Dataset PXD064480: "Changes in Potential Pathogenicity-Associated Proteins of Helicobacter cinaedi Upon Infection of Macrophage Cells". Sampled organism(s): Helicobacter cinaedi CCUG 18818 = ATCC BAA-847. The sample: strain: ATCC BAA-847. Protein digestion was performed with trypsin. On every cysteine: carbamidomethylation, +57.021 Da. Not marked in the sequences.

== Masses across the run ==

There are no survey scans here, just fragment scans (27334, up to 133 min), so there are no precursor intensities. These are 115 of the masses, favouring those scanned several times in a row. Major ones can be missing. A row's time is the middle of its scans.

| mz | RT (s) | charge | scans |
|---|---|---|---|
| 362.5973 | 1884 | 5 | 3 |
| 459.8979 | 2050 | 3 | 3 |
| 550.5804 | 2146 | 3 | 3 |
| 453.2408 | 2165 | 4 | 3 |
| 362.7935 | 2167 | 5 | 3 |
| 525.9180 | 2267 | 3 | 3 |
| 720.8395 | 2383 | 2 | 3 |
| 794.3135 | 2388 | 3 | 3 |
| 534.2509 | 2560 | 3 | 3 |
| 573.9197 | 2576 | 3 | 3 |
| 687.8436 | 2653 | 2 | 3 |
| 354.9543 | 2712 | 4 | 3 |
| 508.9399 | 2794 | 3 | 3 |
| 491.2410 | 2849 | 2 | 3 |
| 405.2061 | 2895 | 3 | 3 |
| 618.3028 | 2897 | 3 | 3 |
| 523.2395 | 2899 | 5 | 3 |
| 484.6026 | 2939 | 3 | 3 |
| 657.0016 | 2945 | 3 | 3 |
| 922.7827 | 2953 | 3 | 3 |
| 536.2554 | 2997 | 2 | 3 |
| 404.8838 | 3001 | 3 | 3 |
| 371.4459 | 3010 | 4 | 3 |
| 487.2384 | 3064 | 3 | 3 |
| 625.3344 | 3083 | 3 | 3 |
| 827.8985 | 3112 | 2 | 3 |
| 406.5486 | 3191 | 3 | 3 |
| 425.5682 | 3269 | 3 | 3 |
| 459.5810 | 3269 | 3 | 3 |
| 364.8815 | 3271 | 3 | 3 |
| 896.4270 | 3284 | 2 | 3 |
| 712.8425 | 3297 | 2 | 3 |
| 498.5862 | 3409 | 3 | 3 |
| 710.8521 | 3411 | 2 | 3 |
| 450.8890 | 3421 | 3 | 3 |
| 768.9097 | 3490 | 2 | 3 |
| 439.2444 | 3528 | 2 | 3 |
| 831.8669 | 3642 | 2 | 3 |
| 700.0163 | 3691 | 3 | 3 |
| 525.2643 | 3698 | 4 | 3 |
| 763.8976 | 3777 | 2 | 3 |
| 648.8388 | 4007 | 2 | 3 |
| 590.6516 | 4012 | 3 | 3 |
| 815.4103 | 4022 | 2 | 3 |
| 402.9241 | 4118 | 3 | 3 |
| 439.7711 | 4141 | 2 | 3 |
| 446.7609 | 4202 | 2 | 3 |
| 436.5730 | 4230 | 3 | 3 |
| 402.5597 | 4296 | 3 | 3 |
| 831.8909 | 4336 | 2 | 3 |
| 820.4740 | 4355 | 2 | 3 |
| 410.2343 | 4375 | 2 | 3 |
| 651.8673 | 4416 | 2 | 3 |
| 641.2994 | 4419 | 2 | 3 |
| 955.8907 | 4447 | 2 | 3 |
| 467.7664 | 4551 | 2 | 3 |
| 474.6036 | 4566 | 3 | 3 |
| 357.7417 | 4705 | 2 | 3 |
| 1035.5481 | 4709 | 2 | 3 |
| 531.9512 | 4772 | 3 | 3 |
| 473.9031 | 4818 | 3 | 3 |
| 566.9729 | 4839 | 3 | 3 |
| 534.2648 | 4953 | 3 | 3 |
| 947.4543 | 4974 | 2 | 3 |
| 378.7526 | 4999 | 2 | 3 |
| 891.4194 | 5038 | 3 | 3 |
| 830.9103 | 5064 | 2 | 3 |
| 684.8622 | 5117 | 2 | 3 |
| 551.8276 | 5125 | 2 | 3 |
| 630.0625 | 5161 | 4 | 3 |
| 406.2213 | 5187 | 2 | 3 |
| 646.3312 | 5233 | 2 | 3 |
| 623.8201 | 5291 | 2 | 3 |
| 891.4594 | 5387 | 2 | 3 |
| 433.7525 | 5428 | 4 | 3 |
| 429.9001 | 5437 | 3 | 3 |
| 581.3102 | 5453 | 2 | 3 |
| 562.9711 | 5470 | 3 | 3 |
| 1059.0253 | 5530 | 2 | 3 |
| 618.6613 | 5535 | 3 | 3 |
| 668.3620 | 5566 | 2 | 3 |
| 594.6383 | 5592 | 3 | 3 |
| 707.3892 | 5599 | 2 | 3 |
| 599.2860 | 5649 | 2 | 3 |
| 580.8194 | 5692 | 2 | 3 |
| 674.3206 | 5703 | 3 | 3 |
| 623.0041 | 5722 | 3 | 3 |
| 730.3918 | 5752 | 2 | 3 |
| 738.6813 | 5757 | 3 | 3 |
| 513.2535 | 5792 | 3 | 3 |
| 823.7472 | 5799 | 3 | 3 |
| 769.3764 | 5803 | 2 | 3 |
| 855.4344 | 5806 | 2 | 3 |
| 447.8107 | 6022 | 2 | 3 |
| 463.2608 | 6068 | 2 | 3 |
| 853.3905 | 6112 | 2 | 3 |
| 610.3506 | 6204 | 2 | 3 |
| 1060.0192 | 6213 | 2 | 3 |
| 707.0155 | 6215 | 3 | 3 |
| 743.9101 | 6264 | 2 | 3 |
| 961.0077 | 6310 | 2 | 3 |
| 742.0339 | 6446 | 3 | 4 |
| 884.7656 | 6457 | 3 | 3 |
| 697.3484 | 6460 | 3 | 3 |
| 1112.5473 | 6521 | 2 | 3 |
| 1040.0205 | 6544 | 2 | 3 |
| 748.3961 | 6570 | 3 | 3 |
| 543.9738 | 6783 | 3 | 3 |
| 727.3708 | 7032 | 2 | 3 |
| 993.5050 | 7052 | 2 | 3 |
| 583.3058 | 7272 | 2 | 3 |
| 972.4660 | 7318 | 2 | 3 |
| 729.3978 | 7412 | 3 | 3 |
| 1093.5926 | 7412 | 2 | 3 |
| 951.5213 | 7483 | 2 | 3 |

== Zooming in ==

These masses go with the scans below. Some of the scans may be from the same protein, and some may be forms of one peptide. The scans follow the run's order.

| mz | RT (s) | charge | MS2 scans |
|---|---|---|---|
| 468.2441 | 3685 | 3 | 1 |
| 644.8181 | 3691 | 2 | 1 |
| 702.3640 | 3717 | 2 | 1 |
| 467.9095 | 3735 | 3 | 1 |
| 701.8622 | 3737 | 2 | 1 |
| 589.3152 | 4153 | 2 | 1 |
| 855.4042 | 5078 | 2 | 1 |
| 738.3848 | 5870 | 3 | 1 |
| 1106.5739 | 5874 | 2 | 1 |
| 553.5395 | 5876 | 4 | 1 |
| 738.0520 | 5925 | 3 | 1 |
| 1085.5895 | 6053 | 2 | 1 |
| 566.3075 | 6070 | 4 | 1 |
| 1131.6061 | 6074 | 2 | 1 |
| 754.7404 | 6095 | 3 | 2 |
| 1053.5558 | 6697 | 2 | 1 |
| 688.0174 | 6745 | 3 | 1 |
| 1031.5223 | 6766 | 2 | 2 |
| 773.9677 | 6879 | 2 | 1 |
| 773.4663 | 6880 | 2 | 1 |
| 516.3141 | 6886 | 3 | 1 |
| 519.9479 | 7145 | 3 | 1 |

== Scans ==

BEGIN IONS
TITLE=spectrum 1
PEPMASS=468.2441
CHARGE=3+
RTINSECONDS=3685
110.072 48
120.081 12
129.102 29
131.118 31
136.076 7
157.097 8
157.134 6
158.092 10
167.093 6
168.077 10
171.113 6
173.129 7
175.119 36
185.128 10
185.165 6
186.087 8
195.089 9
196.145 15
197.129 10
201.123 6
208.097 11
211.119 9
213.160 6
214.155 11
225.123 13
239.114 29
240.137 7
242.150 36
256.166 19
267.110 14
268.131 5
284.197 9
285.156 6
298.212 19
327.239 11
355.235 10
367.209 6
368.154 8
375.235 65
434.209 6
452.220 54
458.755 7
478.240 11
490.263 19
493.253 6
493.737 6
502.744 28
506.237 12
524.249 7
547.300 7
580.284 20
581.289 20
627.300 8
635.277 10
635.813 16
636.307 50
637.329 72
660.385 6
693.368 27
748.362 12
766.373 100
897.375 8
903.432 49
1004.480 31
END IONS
Suggested sequence: IQGVTHEFDSIR as its M+1 isotope
ID confidence: 99%
Alternatives: none found
From: DNA-directed RNA polymerase subunit alpha (rpoA, A0AAI8QGM9)
Annotation: y1 175.12, y3 375.24, y4 490.26, y5 637.33, y6 766.37, y7 903.43, y7 2+ 452.22, y8 1004.48, y8 2+ 502.74, b2 242.15, y1-NH3 158.09, y8-H2O 2+ 493.74, y11-H2O 2+ 635.81, y11-NH3 2+ 636.31, b2-NH3 225.12, b7-NH3 748.36, a2 214.16, internal GV-CO 129.10, internal GV 157.10, internal VT-CO 173.13, internal QG 186.09, internal VT 201.12, internal TH-CO 211.12, internal TH 239.11, internal HE 267.11, internal QGV 285.16, internal THE 368.15, imm. H 110.07, imm. F 120.08

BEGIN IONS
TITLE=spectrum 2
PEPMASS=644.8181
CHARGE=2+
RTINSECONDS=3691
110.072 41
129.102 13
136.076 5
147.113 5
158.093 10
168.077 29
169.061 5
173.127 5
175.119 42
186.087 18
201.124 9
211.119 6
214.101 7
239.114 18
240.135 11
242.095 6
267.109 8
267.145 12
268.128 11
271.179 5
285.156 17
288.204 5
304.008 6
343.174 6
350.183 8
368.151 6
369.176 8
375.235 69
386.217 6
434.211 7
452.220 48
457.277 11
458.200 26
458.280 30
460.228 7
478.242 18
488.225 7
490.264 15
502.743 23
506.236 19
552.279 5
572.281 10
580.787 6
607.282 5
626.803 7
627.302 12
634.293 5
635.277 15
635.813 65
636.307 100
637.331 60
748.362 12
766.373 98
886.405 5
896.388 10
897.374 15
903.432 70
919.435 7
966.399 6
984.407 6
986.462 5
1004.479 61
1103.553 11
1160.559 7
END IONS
Suggested sequence: QGVTHEFDSIR
ID confidence: 99%
Alternatives: none found
From: DNA-directed RNA polymerase subunit alpha (rpoA, A0AAI8QGM9)
Annotation: y1 175.12, y2 288.20, y3 375.24, y4 490.26, y5 637.33, y6 766.37, y7 903.43, y7 2+ 452.22, y8 1004.48, y8 2+ 502.74, y9 1103.55, y9 2+ 552.28, y10 1160.56, y10 2+ 580.79, b2 186.09, b3 285.16, y2-NH3 271.18, y6-H2O 748.36, y7-NH3 886.41, y8-H2O 986.46, y10-NH3 2+ 572.28, b2-H2O 168.08, b2-NH3 169.06, b3-H2O 267.15, b3-NH3 268.13, b4-NH3 369.18, b5-NH3 506.24, b6-H2O 634.29, b6-NH3 635.28, b8-H2O 896.39, b8-NH3 897.37, b9-NH3 984.41, a2 158.09, parent-H2O 2+ 635.81, parent-NH3 2+ 636.31, internal VT-CO 173.13, internal VT 201.12, internal TH-CO 211.12, internal TH 239.11, internal HE 267.11, imm. H 110.07

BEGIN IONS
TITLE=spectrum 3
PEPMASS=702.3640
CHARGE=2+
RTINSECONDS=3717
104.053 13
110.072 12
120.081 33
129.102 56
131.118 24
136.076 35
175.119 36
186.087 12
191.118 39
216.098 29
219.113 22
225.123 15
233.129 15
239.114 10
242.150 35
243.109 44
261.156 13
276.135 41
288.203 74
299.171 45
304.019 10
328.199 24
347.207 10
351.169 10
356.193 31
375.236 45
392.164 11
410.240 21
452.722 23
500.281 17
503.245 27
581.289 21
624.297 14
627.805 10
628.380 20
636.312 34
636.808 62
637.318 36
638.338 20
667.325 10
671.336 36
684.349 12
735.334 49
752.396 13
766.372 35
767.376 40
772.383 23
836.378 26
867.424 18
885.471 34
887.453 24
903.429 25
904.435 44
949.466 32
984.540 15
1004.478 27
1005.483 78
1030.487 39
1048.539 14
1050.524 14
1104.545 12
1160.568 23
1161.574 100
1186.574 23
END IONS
Suggested sequence: IQGVTHEFDSIR as its M+2 isotope
ID confidence: 99%
Alternatives: none found
From: DNA-directed RNA polymerase subunit alpha (rpoA, A0AAI8QGM9)
Annotation: y1 175.12, y2 288.20, y3 375.24, y6 766.37, y7 903.43, y8 1004.48, y10 1160.57, b2 242.15, b3 299.17, b2-NH3 225.12, imm. H 110.07, imm. F 120.08, y6 isotope 767.38, y7 isotope 904.44, y8 isotope 1005.48, y10 isotope 1161.57

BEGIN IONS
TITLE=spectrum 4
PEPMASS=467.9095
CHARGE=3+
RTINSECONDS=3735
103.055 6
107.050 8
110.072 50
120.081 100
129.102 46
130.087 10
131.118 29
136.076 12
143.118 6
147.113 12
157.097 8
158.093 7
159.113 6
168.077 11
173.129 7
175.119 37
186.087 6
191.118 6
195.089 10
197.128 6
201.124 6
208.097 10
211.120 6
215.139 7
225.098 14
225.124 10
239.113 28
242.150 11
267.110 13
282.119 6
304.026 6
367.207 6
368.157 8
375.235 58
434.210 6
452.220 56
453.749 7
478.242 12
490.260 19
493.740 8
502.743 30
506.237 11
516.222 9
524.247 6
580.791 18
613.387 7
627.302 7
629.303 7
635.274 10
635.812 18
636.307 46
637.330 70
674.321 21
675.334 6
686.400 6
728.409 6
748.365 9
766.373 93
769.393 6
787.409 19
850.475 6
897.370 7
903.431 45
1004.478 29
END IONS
Compared with scan 2, the neutral mass is about 113.09 Da heavier. The peaks in common include scan 2's y4, y5, y6, y7, y7 2+, y8, y8 2+ and y10 2+.
Suggested sequence: IQGVTHEFDSIR
ID confidence: 99%
Alternatives: none found
From: DNA-directed RNA polymerase subunit alpha (rpoA, A0AAI8QGM9)
Annotation: y1 175.12, y3 375.24, y4 490.26, y5 637.33, y6 766.37, y7 903.43, y7 2+ 452.22, y8 1004.48, y8 2+ 502.74, y10 2+ 580.79, b2 242.15, y1-NH3 158.09, y8-H2O 2+ 493.74, y11-H2O 2+ 635.81, y11-NH3 2+ 636.31, b2-NH3 225.12, b7-NH3 748.37, internal GV-CO 129.10, internal GV 157.10, internal VT-CO 173.13, internal QG 186.09, internal VT 201.12, internal TH-CO 211.12, internal TH 239.11, internal HE 267.11, internal THE 368.16, imm. H 110.07, imm. F 120.08

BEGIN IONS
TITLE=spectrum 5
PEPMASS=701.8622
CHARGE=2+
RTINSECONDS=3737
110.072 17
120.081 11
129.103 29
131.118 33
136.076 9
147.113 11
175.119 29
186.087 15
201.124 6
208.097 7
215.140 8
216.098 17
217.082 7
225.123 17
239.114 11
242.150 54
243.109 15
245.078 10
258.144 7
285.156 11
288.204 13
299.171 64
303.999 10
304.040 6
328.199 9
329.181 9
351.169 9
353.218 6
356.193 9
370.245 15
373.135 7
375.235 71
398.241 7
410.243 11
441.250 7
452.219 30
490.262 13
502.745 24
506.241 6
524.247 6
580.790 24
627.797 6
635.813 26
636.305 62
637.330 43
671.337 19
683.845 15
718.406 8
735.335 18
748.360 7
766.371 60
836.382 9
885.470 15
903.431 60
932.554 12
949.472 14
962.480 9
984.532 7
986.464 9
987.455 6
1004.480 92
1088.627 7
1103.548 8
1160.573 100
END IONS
Suggested sequence: IQGVTHEFDSIR as its M+1 isotope
ID confidence: 99%
Alternatives: none found
From: DNA-directed RNA polymerase subunit alpha (rpoA, A0AAI8QGM9)
Annotation: y1 175.12, y2 288.20, y3 375.24, y4 490.26, y5 637.33, y6 766.37, y7 903.43, y7 2+ 452.22, y8 1004.48, y8 2+ 502.75, y9 1103.55, y10 1160.57, y10 2+ 580.79, b2 242.15, b3 299.17, b4 398.24, y8-H2O 986.46, y8-NH3 987.46, y11-H2O 2+ 635.81, y11-NH3 2+ 636.31, b2-NH3 225.12, b7-NH3 748.36, a4 370.25, internal QG 186.09, internal VT 201.12, internal TH 239.11, internal GVT 258.14, internal QGV 285.16, imm. H 110.07, imm. F 120.08

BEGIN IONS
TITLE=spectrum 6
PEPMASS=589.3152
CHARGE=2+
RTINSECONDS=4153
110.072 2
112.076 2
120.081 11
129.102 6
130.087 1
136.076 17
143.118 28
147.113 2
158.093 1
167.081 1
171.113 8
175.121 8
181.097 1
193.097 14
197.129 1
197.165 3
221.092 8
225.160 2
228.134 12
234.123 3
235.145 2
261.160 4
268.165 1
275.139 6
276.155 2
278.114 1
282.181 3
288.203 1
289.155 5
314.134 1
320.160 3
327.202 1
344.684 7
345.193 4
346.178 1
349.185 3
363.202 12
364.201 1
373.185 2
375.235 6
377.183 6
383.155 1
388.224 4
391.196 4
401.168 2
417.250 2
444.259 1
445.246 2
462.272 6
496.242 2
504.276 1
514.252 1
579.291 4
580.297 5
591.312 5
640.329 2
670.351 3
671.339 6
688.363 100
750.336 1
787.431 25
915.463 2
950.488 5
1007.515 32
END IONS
Suggested sequence: GIGYVPSESIR
ID confidence: 99%
Alternatives: none found
From: DNA-directed RNA polymerase subunit alpha (rpoA, A0AAI8QGM9)
Annotation: y1 175.12, y2 288.20, y3 375.24, y4 504.28, y5 591.31, y6 688.36, y6 2+ 344.68, y7 787.43, y8 950.49, y9 1007.52, b2 171.11, b3 228.13, b4 391.20, y1-NH3 158.09, y6-H2O 670.35, y6-NH3 671.34, b4-H2O 373.19, a2 143.12, a4 363.20, internal GY-CO 193.10, internal VP 197.13, internal GY 221.09, internal PSE 314.13, internal GYV 320.16, internal PSES 401.17, internal PSESI 514.25, imm. Y 136.08

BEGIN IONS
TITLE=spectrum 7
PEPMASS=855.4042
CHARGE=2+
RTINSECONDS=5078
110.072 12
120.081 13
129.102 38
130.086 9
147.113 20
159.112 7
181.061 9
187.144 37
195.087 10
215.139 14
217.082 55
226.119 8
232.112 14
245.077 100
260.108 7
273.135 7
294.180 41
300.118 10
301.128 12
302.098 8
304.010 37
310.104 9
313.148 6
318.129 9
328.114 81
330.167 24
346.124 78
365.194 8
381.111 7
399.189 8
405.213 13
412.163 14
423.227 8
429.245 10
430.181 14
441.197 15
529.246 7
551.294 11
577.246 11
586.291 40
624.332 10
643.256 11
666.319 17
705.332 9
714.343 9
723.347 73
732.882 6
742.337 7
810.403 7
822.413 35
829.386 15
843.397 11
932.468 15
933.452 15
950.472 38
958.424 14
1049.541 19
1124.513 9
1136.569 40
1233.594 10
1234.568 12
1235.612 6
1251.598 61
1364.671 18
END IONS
Suggested sequence: DETLDSVQVHYEFK
ID confidence: 99%
Alternatives: none found
From: DNA-directed RNA polymerase subunit alpha (rpoA, A0AAI8QGM9)
Annotation: y1 147.11, y2 294.18, y3 423.23, y4 586.29, y5 723.35, y6 822.41, y7 950.47, y8 1049.54, y9 1136.57, y10 1251.60, y11 1364.67, b2 245.08, b3 346.12, b10 1124.51, y1-H2O 129.10, y1-NH3 130.09, y3-H2O 405.21, y5-H2O 705.33, y7-H2O 932.47, y7-NH3 933.45, y10-H2O 1233.59, y10-NH3 1234.57, b3-H2O 328.11, b4-H2O 441.20, b6-H2O 643.26, a2 217.08, a3 318.13, internal TL-CO 187.14, internal TL 215.14, internal HY-CO 273.14, internal HY 301.13, internal TLD 330.17, internal QVH 365.19, imm. H 110.07, imm. F 120.08

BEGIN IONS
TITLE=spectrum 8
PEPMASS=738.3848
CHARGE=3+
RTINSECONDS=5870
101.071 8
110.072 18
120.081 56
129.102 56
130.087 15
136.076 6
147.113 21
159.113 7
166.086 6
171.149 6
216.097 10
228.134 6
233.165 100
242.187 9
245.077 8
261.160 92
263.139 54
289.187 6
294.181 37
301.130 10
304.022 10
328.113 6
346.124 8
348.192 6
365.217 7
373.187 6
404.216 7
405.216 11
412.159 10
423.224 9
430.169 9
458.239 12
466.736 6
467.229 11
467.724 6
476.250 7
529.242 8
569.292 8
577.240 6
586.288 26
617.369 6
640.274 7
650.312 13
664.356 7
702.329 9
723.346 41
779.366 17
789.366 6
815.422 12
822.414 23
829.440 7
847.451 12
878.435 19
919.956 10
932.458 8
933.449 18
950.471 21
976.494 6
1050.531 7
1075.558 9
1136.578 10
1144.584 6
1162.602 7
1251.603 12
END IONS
Suggested sequence: FLIKDETLDSVQVHYEFK as its M+2 isotope
ID confidence: 99%
Alternatives: none found
From: DNA-directed RNA polymerase subunit alpha (rpoA, A0AAI8QGM9)
Annotation: y1 147.11, y2 294.18, y3 423.22, y4 586.29, y5 723.35, y6 822.41, y7 950.47, y9 1136.58, y10 1251.60, b2 261.16, b5 617.37, b7 847.45, b9 1075.56, b10 1162.60, y1-H2O 129.10, y1-NH3 130.09, y3-H2O 405.22, y7-H2O 932.46, y7-NH3 933.45, y7-H2O 2+ 466.74, y7-NH3 2+ 467.23, b7-H2O 829.44, b10-H2O 1144.58, a2 233.17, internal VQ 228.13, internal IK 242.19, internal DE 245.08, internal HY 301.13, internal DET-H2O 328.11, internal DET 346.12, internal HYE-H2O 412.16, internal HYE 430.17, internal VHYE 529.24, internal HYEF 577.24, imm. Q 101.07, imm. H 110.07, imm. F 120.08, imm. Y 136.08

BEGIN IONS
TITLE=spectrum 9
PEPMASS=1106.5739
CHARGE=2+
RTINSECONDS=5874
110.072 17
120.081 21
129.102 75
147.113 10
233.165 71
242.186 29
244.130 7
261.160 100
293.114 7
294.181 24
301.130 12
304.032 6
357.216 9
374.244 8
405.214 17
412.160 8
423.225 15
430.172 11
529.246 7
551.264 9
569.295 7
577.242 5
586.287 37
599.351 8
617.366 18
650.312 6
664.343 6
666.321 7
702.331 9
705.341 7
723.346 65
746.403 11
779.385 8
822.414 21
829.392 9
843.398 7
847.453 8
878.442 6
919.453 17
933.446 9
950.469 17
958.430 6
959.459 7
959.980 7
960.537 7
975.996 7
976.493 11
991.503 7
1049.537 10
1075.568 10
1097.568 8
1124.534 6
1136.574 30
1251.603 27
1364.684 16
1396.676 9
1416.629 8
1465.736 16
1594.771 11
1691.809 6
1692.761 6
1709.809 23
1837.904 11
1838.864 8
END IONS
Suggested sequence: FLIKDETLDSVQVHYEFK as its M+1 isotope
ID confidence: 99%
Alternatives: none found
From: DNA-directed RNA polymerase subunit alpha (rpoA, A0AAI8QGM9)
Annotation: y1 147.11, y2 294.18, y3 423.23, y4 586.29, y5 723.35, y6 822.41, y7 950.47, y8 1049.54, y9 1136.57, y10 1251.60, y11 1364.68, y12 1465.74, y13 1594.77, y14 1709.81, y15 1837.90, y15 2+ 919.45, y16 2+ 976.00, b2 261.16, b3 374.24, b5 617.37, b6 746.40, b7 847.45, b8 960.54, b9 1075.57, y1-H2O 129.10, y3-H2O 405.21, y5-H2O 705.34, y7-NH3 933.45, y14-NH3 1692.76, b5-H2O 599.35, a2 233.17, internal IK 242.19, internal KD 244.13, internal YE 293.11, internal HY 301.13, internal IKD 357.22, internal HYE-H2O 412.16, internal HYE 430.17, internal HYEF 577.24, imm. H 110.07, imm. F 120.08, y16 2+ isotope 976.49

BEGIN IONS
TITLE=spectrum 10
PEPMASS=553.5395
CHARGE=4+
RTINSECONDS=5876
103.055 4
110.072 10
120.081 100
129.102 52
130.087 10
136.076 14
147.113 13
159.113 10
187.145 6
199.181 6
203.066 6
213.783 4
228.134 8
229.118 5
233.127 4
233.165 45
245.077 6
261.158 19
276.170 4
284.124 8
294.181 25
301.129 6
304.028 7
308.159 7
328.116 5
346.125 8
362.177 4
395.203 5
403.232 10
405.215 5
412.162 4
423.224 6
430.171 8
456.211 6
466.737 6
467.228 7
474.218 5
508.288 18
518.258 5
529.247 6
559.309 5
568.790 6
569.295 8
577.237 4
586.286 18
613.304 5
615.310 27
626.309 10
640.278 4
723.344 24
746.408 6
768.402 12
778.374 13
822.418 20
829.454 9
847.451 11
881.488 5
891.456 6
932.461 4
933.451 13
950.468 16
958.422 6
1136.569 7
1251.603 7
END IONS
Relative to scan 7, the neutral mass is about 501.34 Da heavier. Shared peaks include that scan's y2, y3, y4, y5, y6, y7, y9 and y10. Moved by the same mass: that scan's b2 to 746.41 (b6 here), b3 to 847.45 (b7 here).
Suggested sequence: FLIKDETLDSVQVHYEFK
ID confidence: 99%
Alternatives: none found
From: DNA-directed RNA polymerase subunit alpha (rpoA, A0AAI8QGM9)
Annotation: y1 147.11, y2 294.18, y3 423.22, y4 586.29, y5 723.34, y5 2+ 362.18, y6 822.42, y7 950.47, y9 1136.57, y9 2+ 568.79, y10 1251.60, y10 2+ 626.31, y15 3+ 613.30, b2 261.16, b6 746.41, b7 847.45, y1-H2O 129.10, y1-NH3 130.09, y2-H2O 276.17, y3-H2O 405.22, y7-H2O 932.46, y7-NH3 933.45, y7-H2O 2+ 466.74, y7-NH3 2+ 467.23, b7-H2O 829.45, a2 233.17, internal DS 203.07, internal VQ 228.13, internal LD 229.12, internal DE 245.08, internal HY 301.13, internal DET-H2O 328.12, internal DET 346.13, internal HYE-H2O 412.16, internal HYE 430.17, internal KDET 474.22, internal HYEF 577.24, imm. H 110.07, imm. F 120.08, imm. Y 136.08, y9 2+ isotope 569.30

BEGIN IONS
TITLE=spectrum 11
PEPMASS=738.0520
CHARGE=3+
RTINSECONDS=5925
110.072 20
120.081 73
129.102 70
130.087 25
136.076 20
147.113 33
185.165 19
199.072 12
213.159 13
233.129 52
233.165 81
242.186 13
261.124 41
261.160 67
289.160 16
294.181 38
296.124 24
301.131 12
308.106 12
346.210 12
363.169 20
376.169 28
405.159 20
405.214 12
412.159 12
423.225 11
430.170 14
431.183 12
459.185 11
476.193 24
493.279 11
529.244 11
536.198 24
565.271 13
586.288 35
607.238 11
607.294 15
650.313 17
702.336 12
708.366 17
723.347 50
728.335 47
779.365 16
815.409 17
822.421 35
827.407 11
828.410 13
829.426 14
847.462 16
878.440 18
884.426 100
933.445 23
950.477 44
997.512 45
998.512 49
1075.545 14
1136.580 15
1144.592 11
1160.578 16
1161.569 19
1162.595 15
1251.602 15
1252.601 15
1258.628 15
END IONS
Suggested sequence: FLIKDETLDSVQVHYEFK as its M+1 isotope
ID confidence: 99%
Alternatives: none found
From: DNA-directed RNA polymerase subunit alpha (rpoA, A0AAI8QGM9)
Annotation: y1 147.11, y2 294.18, y3 423.23, y4 586.29, y5 723.35, y6 822.42, y7 950.48, y9 1136.58, y10 1251.60, b2 261.16, b7 847.46, b10 1162.60, y1-H2O 129.10, y1-NH3 130.09, y3-H2O 405.21, y7-NH3 933.45, b10-H2O 1144.59, a2 233.17, internal HYE-H2O 412.16, internal HYE 430.17, internal VHYE 529.24, imm. H 110.07, imm. F 120.08, imm. Y 136.08, y10 isotope 1252.60

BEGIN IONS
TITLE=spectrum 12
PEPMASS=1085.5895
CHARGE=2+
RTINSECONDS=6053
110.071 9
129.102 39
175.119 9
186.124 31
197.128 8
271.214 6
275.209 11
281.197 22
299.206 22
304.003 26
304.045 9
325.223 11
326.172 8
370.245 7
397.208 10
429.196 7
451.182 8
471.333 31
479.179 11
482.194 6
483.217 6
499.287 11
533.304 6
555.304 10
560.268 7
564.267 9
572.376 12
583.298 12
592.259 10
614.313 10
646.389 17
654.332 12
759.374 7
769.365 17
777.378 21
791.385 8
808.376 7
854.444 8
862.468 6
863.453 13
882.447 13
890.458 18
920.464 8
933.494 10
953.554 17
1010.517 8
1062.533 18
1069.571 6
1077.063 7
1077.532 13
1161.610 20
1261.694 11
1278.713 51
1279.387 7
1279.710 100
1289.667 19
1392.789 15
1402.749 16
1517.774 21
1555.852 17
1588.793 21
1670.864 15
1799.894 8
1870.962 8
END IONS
Suggested sequence: GKIAEDYIPLDAYFTPVKK as its M+2 isotope
ID confidence: 99%
Alternatives: none found
From: DNA-directed RNA polymerase subunit alpha (rpoA, A0AAI8QGM9)
Annotation: y2 275.21, y4 471.33, y5 572.38, y8 953.55, y11 1278.71, b2 186.12, b3 299.21, b4 370.25, b5 499.29, b6 614.31, b7 777.38, b8 890.46, y1-H2O 129.10, y11-NH3 1261.69, b3-H2O 281.20, b7-H2O 759.37, a3 271.21, a8 862.47, internal PVK 325.22, internal PLD 326.17, internal PLDA 397.21, internal IAED 429.20, internal AEDY 479.18, internal PLDAY 560.27, y11 isotope 1279.71

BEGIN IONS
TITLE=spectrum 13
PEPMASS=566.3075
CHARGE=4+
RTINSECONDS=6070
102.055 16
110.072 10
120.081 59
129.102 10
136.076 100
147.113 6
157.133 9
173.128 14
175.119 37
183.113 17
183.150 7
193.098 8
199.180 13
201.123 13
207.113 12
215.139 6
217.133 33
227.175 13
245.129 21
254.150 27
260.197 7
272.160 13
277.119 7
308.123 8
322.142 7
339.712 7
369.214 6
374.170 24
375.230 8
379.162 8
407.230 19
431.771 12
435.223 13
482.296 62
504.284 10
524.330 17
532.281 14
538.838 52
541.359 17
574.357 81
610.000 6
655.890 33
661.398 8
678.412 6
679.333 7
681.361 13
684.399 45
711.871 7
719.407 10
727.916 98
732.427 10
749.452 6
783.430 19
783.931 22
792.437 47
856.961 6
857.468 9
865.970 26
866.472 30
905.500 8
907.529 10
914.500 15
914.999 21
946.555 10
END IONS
Suggested sequence: ISAYPFESGYAITLAHPLRR
ID confidence: 99%
Alternatives: none found
From: DNA-directed RNA polymerase subunit alpha (rpoA, A0AAI8QGM9)
Annotation: y1 175.12, y4 541.36, y5 678.41, y5 2+ 339.71, y6 749.45, y6 2+ 375.23, y7 2+ 431.77, y8 2+ 482.30, y9 2+ 538.84, y10 2+ 574.36, y11 2+ 655.89, y12 2+ 684.40, y13 2+ 727.92, y14 2+ 792.44, y15 2+ 865.97, y16 2+ 914.50, y16 3+ 610.00, b2 201.12, b3 272.16, b4 435.22, b5 532.28, y4-NH3 524.33, y6-NH3 732.43, y8-NH3 946.56, y13-NH3 2+ 719.41, y14-H2O 2+ 783.43, y14-NH3 2+ 783.93, y15-H2O 2+ 856.96, y16-H2O 2+ 905.50, b2-H2O 183.11, b3-H2O 254.15, a2 173.13, a4 407.23, a5 504.28, internal IT 215.14, internal PF-CO 217.13, internal PF 245.13, internal FE 277.12, internal SGY 308.12, internal SAY 322.14, internal PFE 374.17, internal SGYA 379.16, imm. E 102.06, imm. H 110.07, imm. F 120.08, imm. Y 136.08, y15-H2O 2+ isotope 857.47, y15 2+ isotope 866.47, y16 2+ isotope 915.00

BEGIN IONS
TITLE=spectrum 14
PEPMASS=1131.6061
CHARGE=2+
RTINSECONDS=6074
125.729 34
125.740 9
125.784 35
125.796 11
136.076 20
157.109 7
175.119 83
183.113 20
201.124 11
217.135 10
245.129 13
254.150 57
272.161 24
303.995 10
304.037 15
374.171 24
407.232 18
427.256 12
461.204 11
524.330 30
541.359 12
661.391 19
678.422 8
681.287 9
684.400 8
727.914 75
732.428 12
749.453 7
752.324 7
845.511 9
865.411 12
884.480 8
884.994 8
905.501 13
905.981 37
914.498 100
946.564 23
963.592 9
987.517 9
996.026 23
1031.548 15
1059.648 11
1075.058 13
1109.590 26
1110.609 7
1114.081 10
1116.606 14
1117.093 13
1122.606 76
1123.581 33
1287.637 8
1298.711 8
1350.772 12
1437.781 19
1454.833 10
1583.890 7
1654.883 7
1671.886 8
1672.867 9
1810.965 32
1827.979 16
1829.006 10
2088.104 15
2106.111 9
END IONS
Same neutral mass as scan 13, in a different charge state and at about the same time. The peaks in common include that scan's b3, y1, y4, y5, y6, y12 2+, y13 2+ and y16 2+.
Suggested sequence: ISAYPFESGYAITLAHPLRR
ID confidence: 99%
Alternatives: none found
From: DNA-directed RNA polymerase subunit alpha (rpoA, A0AAI8QGM9)
Annotation: y1 175.12, y4 541.36, y5 678.42, y6 749.45, y8 963.59, y12 2+ 684.40, y13 1454.83, y13 2+ 727.91, y14 1583.89, y16 1827.98, y16 2+ 914.50, y17 2+ 996.03, y18 2+ 1031.55, y19 2+ 1075.06, b2 201.12, b3 272.16, b19 2088.10, y1-H2O 157.11, y4-NH3 524.33, y5-NH3 661.39, y6-NH3 732.43, y7-NH3 845.51, y8-NH3 946.56, y9-NH3 1059.65, y12-NH3 1350.77, y13-NH3 1437.78, y16-NH3 1810.97, y16-H2O 2+ 905.50, y16-NH3 2+ 905.98, y17-NH3 2+ 987.52, b2-H2O 183.11, b3-H2O 254.15, parent-H2O 2+ 1122.61, internal PF-CO 217.14, internal PF 245.13, internal PFE 374.17, internal PFES 461.20, internal PFESGY 681.29, imm. Y 136.08

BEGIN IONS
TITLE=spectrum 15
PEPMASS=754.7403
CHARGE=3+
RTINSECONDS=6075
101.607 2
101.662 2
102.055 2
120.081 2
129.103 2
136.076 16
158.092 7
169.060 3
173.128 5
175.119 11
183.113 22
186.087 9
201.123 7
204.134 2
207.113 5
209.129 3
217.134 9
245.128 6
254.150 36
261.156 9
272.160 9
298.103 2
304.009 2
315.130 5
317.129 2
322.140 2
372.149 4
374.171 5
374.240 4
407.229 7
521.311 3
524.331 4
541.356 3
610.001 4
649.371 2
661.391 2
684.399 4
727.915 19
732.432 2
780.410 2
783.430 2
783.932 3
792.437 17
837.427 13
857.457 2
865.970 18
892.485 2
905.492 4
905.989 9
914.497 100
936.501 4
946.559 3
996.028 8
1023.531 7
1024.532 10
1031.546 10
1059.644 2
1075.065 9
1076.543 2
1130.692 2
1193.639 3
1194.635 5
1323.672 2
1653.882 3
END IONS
The same neutral mass as scan 14, in a different charge state and at about the same time. The peaks in common include that scan's y1, y4, y12 2+, y13 2+, y16 2+, y17 2+, y18 2+ and y19 2+.
Suggested sequence: ISAYPFESGYAITLAHPLRR
ID confidence: 99%
Alternatives: none found
From: DNA-directed RNA polymerase subunit alpha (rpoA, A0AAI8QGM9)
Annotation: y1 175.12, y4 541.36, y12 2+ 684.40, y13 2+ 727.92, y14 2+ 792.44, y15 2+ 865.97, y16 2+ 914.50, y17 2+ 996.03, y18 2+ 1031.55, y19 2+ 1075.07, b2 201.12, b3 272.16, y1-NH3 158.09, y4-NH3 524.33, y5-NH3 661.39, y6-NH3 732.43, y8-NH3 946.56, y9-NH3 1059.64, y14-H2O 2+ 783.43, y15-NH3 2+ 857.46, y16-H2O 2+ 905.49, y16-NH3 2+ 905.99, b2-H2O 183.11, b3-H2O 254.15, a2 173.13, internal PF-CO 217.13, internal PF 245.13, internal SAY 322.14, internal PFE 374.17, imm. E 102.06, imm. F 120.08, imm. Y 136.08, y14-H2O 2+ isotope 783.93
Another precursor seems to contribute: NAEGLSVGMQFIGGK/2 at m/z 754.38, with b2 186.09, y2 204.13, y3 261.16, b3 315.13, b4 372.15, y4 374.24, y5 521.31, y6 649.37, y7 780.41, y8 837.43, y9 936.50, y10 1023.53, y12 1193.64

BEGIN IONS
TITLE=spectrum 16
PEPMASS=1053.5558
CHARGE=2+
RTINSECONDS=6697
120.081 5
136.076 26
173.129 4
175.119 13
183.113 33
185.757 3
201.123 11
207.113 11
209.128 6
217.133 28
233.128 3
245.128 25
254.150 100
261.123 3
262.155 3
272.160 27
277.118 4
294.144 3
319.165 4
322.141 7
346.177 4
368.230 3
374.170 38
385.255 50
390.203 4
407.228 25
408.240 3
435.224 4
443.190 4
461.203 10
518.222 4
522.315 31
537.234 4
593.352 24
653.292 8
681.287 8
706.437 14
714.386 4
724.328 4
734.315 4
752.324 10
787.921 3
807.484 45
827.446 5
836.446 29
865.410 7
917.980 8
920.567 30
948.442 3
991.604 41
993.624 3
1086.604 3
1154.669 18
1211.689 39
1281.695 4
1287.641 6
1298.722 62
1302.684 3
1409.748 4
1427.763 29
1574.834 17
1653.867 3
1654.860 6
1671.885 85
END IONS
Relative to scan 14, the neutral mass is about 156.10 Da lighter. Shared peaks include scan 14's b2, b3 and y1. Shifted by that mass: that scan's y4 to 385.26 (y3 here), y5 to 522.32 (y4 here), y6 to 593.35 (y5 here), y8 to 807.48 (y7 here), y13 to 1298.72 (y12 here).
Suggested sequence: ISAYPFESGYAITLAHPLR
ID confidence: 99%
Alternatives: none found
From: DNA-directed RNA polymerase subunit alpha (rpoA, A0AAI8QGM9)
Annotation: y1 175.12, y3 385.26, y4 522.32, y5 593.35, y6 706.44, y7 807.48, y8 920.57, y9 991.60, y10 1154.67, y11 1211.69, y12 1298.72, y13 1427.76, y13 2+ 714.39, y14 1574.83, y14 2+ 787.92, y15 1671.89, y15 2+ 836.45, y16 2+ 917.98, b2 201.12, b3 272.16, b4 435.22, y3-NH3 368.23, y12-NH3 1281.70, y13-H2O 1409.75, y15-H2O 1653.87, y15-NH3 1654.86, y15-H2O 2+ 827.45, b2-H2O 183.11, b3-H2O 254.15, a2 173.13, a4 407.23, internal PF-CO 217.13, internal YP-CO 233.13, internal PF 245.13, internal YP 261.12, internal FE 277.12, internal SAY 322.14, internal PFE 374.17, internal PFES 461.20, internal PFESG 518.22, internal YPFE 537.23, internal PFESGY 681.29, imm. F 120.08, imm. Y 136.08

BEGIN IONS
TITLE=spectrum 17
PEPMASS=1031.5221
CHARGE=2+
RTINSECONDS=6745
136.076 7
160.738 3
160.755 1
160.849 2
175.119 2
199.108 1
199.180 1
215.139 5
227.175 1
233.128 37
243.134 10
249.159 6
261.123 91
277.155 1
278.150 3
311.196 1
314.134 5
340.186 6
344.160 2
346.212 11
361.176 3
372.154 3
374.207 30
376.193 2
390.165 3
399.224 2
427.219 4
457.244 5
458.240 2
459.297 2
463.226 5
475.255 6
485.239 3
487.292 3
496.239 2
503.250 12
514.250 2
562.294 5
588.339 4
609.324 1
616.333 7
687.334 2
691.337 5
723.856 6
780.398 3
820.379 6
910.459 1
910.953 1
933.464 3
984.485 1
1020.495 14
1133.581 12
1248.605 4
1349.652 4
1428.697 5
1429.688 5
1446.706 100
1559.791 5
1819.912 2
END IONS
Suggested sequence: IEPYIPTDISIEEVSSNR
ID confidence: 99%
Alternatives: none found
From: DNA-directed RNA polymerase subunit alpha (rpoA, A0AAI8QGM9)
Annotation: y1 175.12, y3 376.19, y4 463.23, y5 562.29, y6 691.34, y7 820.38, y8 933.46, y9 1020.50, y10 1133.58, y11 1248.61, y12 1349.65, y13 1446.71, y13 2+ 723.86, y14 1559.79, y14 2+ 780.40, y16 1819.91, y16 2+ 910.46, b2 243.13, b3 340.19, b4 503.25, b5 616.33, y13-H2O 1428.70, y13-NH3 1429.69, b4-H2O 485.24, a2 215.14, a4 475.26, a5 588.34, internal PT 199.11, internal PY-CO 233.13, internal YI-CO 249.16, internal PY 261.12, internal YI 277.16, internal PTD 314.13, internal EPY-H2O 372.15, internal PYI 374.21, internal EPY 390.17, internal IPTD 427.22, internal PTDIS 514.25, internal PYIPTD 687.33, imm. Y 136.08, y16 2+ isotope 910.95

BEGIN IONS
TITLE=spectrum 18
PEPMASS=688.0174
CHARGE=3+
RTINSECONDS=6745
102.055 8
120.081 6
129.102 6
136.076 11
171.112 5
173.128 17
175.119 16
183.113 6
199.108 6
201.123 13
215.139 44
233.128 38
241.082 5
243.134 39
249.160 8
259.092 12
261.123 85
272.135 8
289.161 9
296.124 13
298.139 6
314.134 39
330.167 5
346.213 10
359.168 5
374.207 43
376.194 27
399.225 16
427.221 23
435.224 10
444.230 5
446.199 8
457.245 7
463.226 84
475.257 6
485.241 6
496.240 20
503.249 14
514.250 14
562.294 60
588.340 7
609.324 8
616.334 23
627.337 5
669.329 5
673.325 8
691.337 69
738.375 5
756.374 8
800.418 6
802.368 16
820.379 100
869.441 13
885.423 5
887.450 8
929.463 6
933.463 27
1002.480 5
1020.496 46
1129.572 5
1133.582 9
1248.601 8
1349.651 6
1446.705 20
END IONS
Same neutral mass as scan 17, at another charge and at about the same time. Recurring here: that scan's y6, y7, y8, y9, y10, y11, y12 and y13.
Suggested sequence: IEPYIPTDISIEEVSSNR
ID confidence: 99%
Alternatives: none found
From: DNA-directed RNA polymerase subunit alpha (rpoA, A0AAI8QGM9)
Annotation: y1 175.12, y2 289.16, y3 376.19, y4 463.23, y5 562.29, y6 691.34, y7 820.38, y8 933.46, y9 1020.50, y10 1133.58, y11 1248.60, y12 1349.65, y13 1446.71, b2 243.13, b4 503.25, b5 616.33, b8 929.46, b10 1129.57, y2-NH3 272.14, y3-NH3 359.17, y4-NH3 446.20, y6-H2O 673.33, y7-H2O 802.37, y9-H2O 1002.48, b4-H2O 485.24, a2 215.14, a4 475.26, a5 588.34, internal PT-CO 171.11, internal IS-CO 173.13, internal IS-H2O 183.11, internal PT 199.11, internal IS 201.12, internal PY-CO 233.13, internal EE-H2O 241.08, internal EE 259.09, internal PY 261.12, internal PTD-H2O 296.12, internal PTD 314.13, internal TDI 330.17, internal PYI 374.21, internal IPTD 427.22, internal PTDIS 514.25, internal PTDISI 627.34, imm. E 102.06, imm. Y 136.08

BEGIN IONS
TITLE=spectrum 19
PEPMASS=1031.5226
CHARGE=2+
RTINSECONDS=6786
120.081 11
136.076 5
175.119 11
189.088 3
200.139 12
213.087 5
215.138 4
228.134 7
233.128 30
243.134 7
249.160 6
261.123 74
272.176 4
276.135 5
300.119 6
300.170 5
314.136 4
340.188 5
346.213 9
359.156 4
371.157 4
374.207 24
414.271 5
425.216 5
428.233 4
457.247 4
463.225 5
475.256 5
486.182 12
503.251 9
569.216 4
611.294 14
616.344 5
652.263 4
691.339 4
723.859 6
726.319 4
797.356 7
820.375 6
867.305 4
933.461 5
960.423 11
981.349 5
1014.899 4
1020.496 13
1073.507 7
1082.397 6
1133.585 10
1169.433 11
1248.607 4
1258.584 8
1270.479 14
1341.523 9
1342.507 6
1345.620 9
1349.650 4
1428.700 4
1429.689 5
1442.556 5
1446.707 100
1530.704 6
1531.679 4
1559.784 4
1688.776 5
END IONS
The same neutral mass as scan 18, at another charge. Shared peaks include scan 18's y6, y7, y8, y9, y10, y11, y12 and y13.
Suggested sequence: IEPYIPTDISIEEVSSNR
ID confidence: 99%
Alternatives: none found
From: DNA-directed RNA polymerase subunit alpha (rpoA, A0AAI8QGM9)
Annotation: y1 175.12, y4 463.23, y6 691.34, y7 820.38, y8 933.46, y9 1020.50, y10 1133.59, y11 1248.61, y12 1349.65, y13 1446.71, y13 2+ 723.86, y14 1559.78, b2 243.13, b3 340.19, b4 503.25, b5 616.34, y13-H2O 1428.70, y13-NH3 1429.69, a2 215.14, a4 475.26, internal PTD 314.14, internal PYI 374.21, imm. Y 136.08

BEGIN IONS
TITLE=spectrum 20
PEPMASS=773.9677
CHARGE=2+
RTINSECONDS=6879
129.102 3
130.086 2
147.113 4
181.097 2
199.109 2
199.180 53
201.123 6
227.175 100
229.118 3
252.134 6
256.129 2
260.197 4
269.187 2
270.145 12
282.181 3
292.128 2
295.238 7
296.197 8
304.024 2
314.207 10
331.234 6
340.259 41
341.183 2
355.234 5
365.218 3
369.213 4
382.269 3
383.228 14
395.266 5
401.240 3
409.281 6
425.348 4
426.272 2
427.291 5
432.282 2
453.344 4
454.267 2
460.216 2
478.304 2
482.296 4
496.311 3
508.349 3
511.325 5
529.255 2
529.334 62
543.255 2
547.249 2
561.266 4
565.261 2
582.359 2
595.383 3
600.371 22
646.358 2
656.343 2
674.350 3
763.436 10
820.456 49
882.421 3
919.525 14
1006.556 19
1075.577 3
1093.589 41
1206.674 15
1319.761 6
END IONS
Suggested sequence: LLLLSSVGYAPTALK as its M+1 isotope
ID confidence: 99%
Alternatives: none found
From: DNA-directed RNA polymerase subunit alpha (rpoA, A0AAI8QGM9)
Annotation: y1 147.11, y2 260.20, y3 331.23, y4 432.28, y5 529.33, y6 600.37, y7 763.44, y8 820.46, y9 919.53, y10 1006.56, y11 1093.59, y12 1206.67, y13 1319.76, b2 227.18, b3 340.26, b4 453.34, y1-H2O 129.10, y1-NH3 130.09, y3-NH3 314.21, y5-H2O 511.33, y6-H2O 582.36, y11-H2O 1075.58, a2 199.18, a4 425.35, internal PT-H2O 181.10, internal PT 199.11, internal LS 201.12, internal APT-H2O 252.13, internal APT 270.15, internal GYA 292.13, internal APTA 341.18, internal PTAL 383.23, internal LLSS 401.24, internal LLLS 427.29

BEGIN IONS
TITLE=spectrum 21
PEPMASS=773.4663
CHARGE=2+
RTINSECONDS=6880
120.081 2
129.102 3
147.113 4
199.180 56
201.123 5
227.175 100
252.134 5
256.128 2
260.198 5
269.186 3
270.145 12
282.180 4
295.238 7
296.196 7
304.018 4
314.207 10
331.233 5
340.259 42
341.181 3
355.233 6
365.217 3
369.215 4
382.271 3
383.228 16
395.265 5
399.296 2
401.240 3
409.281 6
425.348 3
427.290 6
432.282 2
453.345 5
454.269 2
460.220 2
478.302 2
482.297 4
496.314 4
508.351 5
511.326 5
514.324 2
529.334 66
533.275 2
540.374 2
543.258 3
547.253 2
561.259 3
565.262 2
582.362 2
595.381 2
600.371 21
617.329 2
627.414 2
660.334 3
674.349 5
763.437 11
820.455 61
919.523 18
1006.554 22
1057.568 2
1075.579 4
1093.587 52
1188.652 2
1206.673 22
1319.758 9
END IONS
Suggested sequence: LLLLSSVGYAPTALK
ID confidence: 99%
Alternatives: none found
From: DNA-directed RNA polymerase subunit alpha (rpoA, A0AAI8QGM9)
Annotation: y1 147.11, y2 260.20, y3 331.23, y4 432.28, y5 529.33, y6 600.37, y7 763.44, y8 820.46, y9 919.52, y10 1006.55, y11 1093.59, y12 1206.67, y13 1319.76, b2 227.18, b3 340.26, b4 453.35, b5 540.37, b6 627.41, y1-H2O 129.10, y3-NH3 314.21, y5-H2O 511.33, y6-H2O 582.36, y11-H2O 1075.58, y12-H2O 1188.65, a2 199.18, a4 425.35, internal LS 201.12, internal APT-H2O 252.13, internal APT 270.15, internal APTA 341.18, internal PTAL 383.23, internal LLSS 401.24, internal LLLS 427.29

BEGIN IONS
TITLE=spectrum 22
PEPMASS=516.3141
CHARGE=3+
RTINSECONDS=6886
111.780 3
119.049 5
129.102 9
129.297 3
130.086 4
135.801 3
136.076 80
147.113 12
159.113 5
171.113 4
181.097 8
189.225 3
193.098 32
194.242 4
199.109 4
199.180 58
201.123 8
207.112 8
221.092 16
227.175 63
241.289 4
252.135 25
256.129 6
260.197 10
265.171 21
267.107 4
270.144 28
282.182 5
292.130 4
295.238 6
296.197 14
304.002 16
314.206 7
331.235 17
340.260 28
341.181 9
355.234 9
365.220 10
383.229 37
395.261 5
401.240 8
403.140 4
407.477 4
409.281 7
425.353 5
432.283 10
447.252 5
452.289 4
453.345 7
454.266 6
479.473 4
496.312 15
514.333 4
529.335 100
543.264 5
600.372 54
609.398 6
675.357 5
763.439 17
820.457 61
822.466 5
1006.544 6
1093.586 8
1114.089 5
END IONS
Suggested sequence: LLLLSSVGYAPTALK as its M+1 isotope
ID confidence: 99%
Alternatives: none found
From: DNA-directed RNA polymerase subunit alpha (rpoA, A0AAI8QGM9)
Annotation: y1 147.11, y2 260.20, y3 331.24, y4 432.28, y5 529.34, y5 2+ 265.17, y6 600.37, y7 763.44, y8 820.46, y11 1093.59, b2 227.18, b3 340.26, b4 453.35, y1-H2O 129.10, y1-NH3 130.09, y3-NH3 314.21, b6-H2O 609.40, a2 199.18, internal PT-CO 171.11, internal PT-H2O 181.10, internal GY-CO 193.10, internal PT 199.11, internal LS 201.12, internal GY 221.09, internal APT-H2O 252.14, internal APT 270.14, internal GYA 292.13, internal APTA 341.18, internal PTAL 383.23, internal LLSS 401.24, imm. Y 136.08

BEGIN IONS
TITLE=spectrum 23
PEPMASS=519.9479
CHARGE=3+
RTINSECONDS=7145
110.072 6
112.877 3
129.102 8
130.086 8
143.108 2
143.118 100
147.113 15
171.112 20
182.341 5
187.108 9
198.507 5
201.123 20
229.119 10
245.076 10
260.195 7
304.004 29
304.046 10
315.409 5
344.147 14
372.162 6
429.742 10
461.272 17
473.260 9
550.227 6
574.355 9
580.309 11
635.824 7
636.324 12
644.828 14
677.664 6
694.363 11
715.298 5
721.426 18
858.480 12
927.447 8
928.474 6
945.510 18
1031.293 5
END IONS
Suggested sequence: GIVEDVSHFISNLK
ID confidence: 99%
Alternatives: none found
From: DNA-directed RNA polymerase subunit alpha (rpoA, A0AAI8QGM9)
Annotation: y1 147.11, y2 260.20, y4 461.27, y5 574.36, y6 721.43, y7 858.48, y7 2+ 429.74, y8 945.51, y8 2+ 473.26, y10 2+ 580.31, y11 2+ 644.83, y12 2+ 694.36, b2 171.11, y1-H2O 129.10, y1-NH3 130.09, y11-H2O 2+ 635.82, y11-NH3 2+ 636.32, a2 143.12, internal VS 187.11, internal IS 201.12, internal VE 229.12, internal ED 245.08, internal VED 344.15, imm. H 110.07

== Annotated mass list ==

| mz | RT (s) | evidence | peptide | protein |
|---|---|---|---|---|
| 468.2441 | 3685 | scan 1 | IQGVTHEFDSIR as its M+1 isotope | rpoA |
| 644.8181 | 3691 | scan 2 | QGVTHEFDSIR | rpoA |
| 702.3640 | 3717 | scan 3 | IQGVTHEFDSIR as its M+2 isotope | rpoA |
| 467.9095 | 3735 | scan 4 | IQGVTHEFDSIR | rpoA |
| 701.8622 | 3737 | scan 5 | IQGVTHEFDSIR as its M+1 isotope | rpoA |
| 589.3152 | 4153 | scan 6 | GIGYVPSESIR | rpoA |
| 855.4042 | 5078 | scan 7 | DETLDSVQVHYEFK | rpoA |
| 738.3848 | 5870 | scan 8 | FLIKDETLDSVQVHYEFK as its M+2 isotope | rpoA |
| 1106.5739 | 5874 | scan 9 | FLIKDETLDSVQVHYEFK as its M+1 isotope | rpoA |
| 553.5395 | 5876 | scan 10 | FLIKDETLDSVQVHYEFK | rpoA |
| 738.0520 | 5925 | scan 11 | FLIKDETLDSVQVHYEFK as its M+1 isotope | rpoA |
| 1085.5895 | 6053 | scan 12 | GKIAEDYIPLDAYFTPVKK as its M+2 isotope | rpoA |
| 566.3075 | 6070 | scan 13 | ISAYPFESGYAITLAHPLRR | rpoA |
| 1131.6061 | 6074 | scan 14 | ISAYPFESGYAITLAHPLRR | rpoA |
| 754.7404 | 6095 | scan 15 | ISAYPFESGYAITLAHPLRR | rpoA |
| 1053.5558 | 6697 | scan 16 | ISAYPFESGYAITLAHPLR | rpoA |
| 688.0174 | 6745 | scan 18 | IEPYIPTDISIEEVSSNR | rpoA |
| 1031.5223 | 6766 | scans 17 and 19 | IEPYIPTDISIEEVSSNR | rpoA |
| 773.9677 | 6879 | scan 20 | LLLLSSVGYAPTALK as its M+1 isotope | rpoA |
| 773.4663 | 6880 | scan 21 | LLLLSSVGYAPTALK | rpoA |
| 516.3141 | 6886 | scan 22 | LLLLSSVGYAPTALK as its M+1 isotope | rpoA |
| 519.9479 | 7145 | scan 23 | GIVEDVSHFISNLK | rpoA |

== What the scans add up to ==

- Scans 1, 2, 3, 4, 5, 6, 7, 8, 9, 10, 11, 12, 13, 14, 15, 16, 17, 18, 19, 20, 21, 22 and 23: 11 peptides of DNA-directed RNA polymerase subunit alpha (rpoA, A0AAI8QGM9). These scans cover residues 6-23, 26-86, 90-107 and 149-178 of its 334 residues.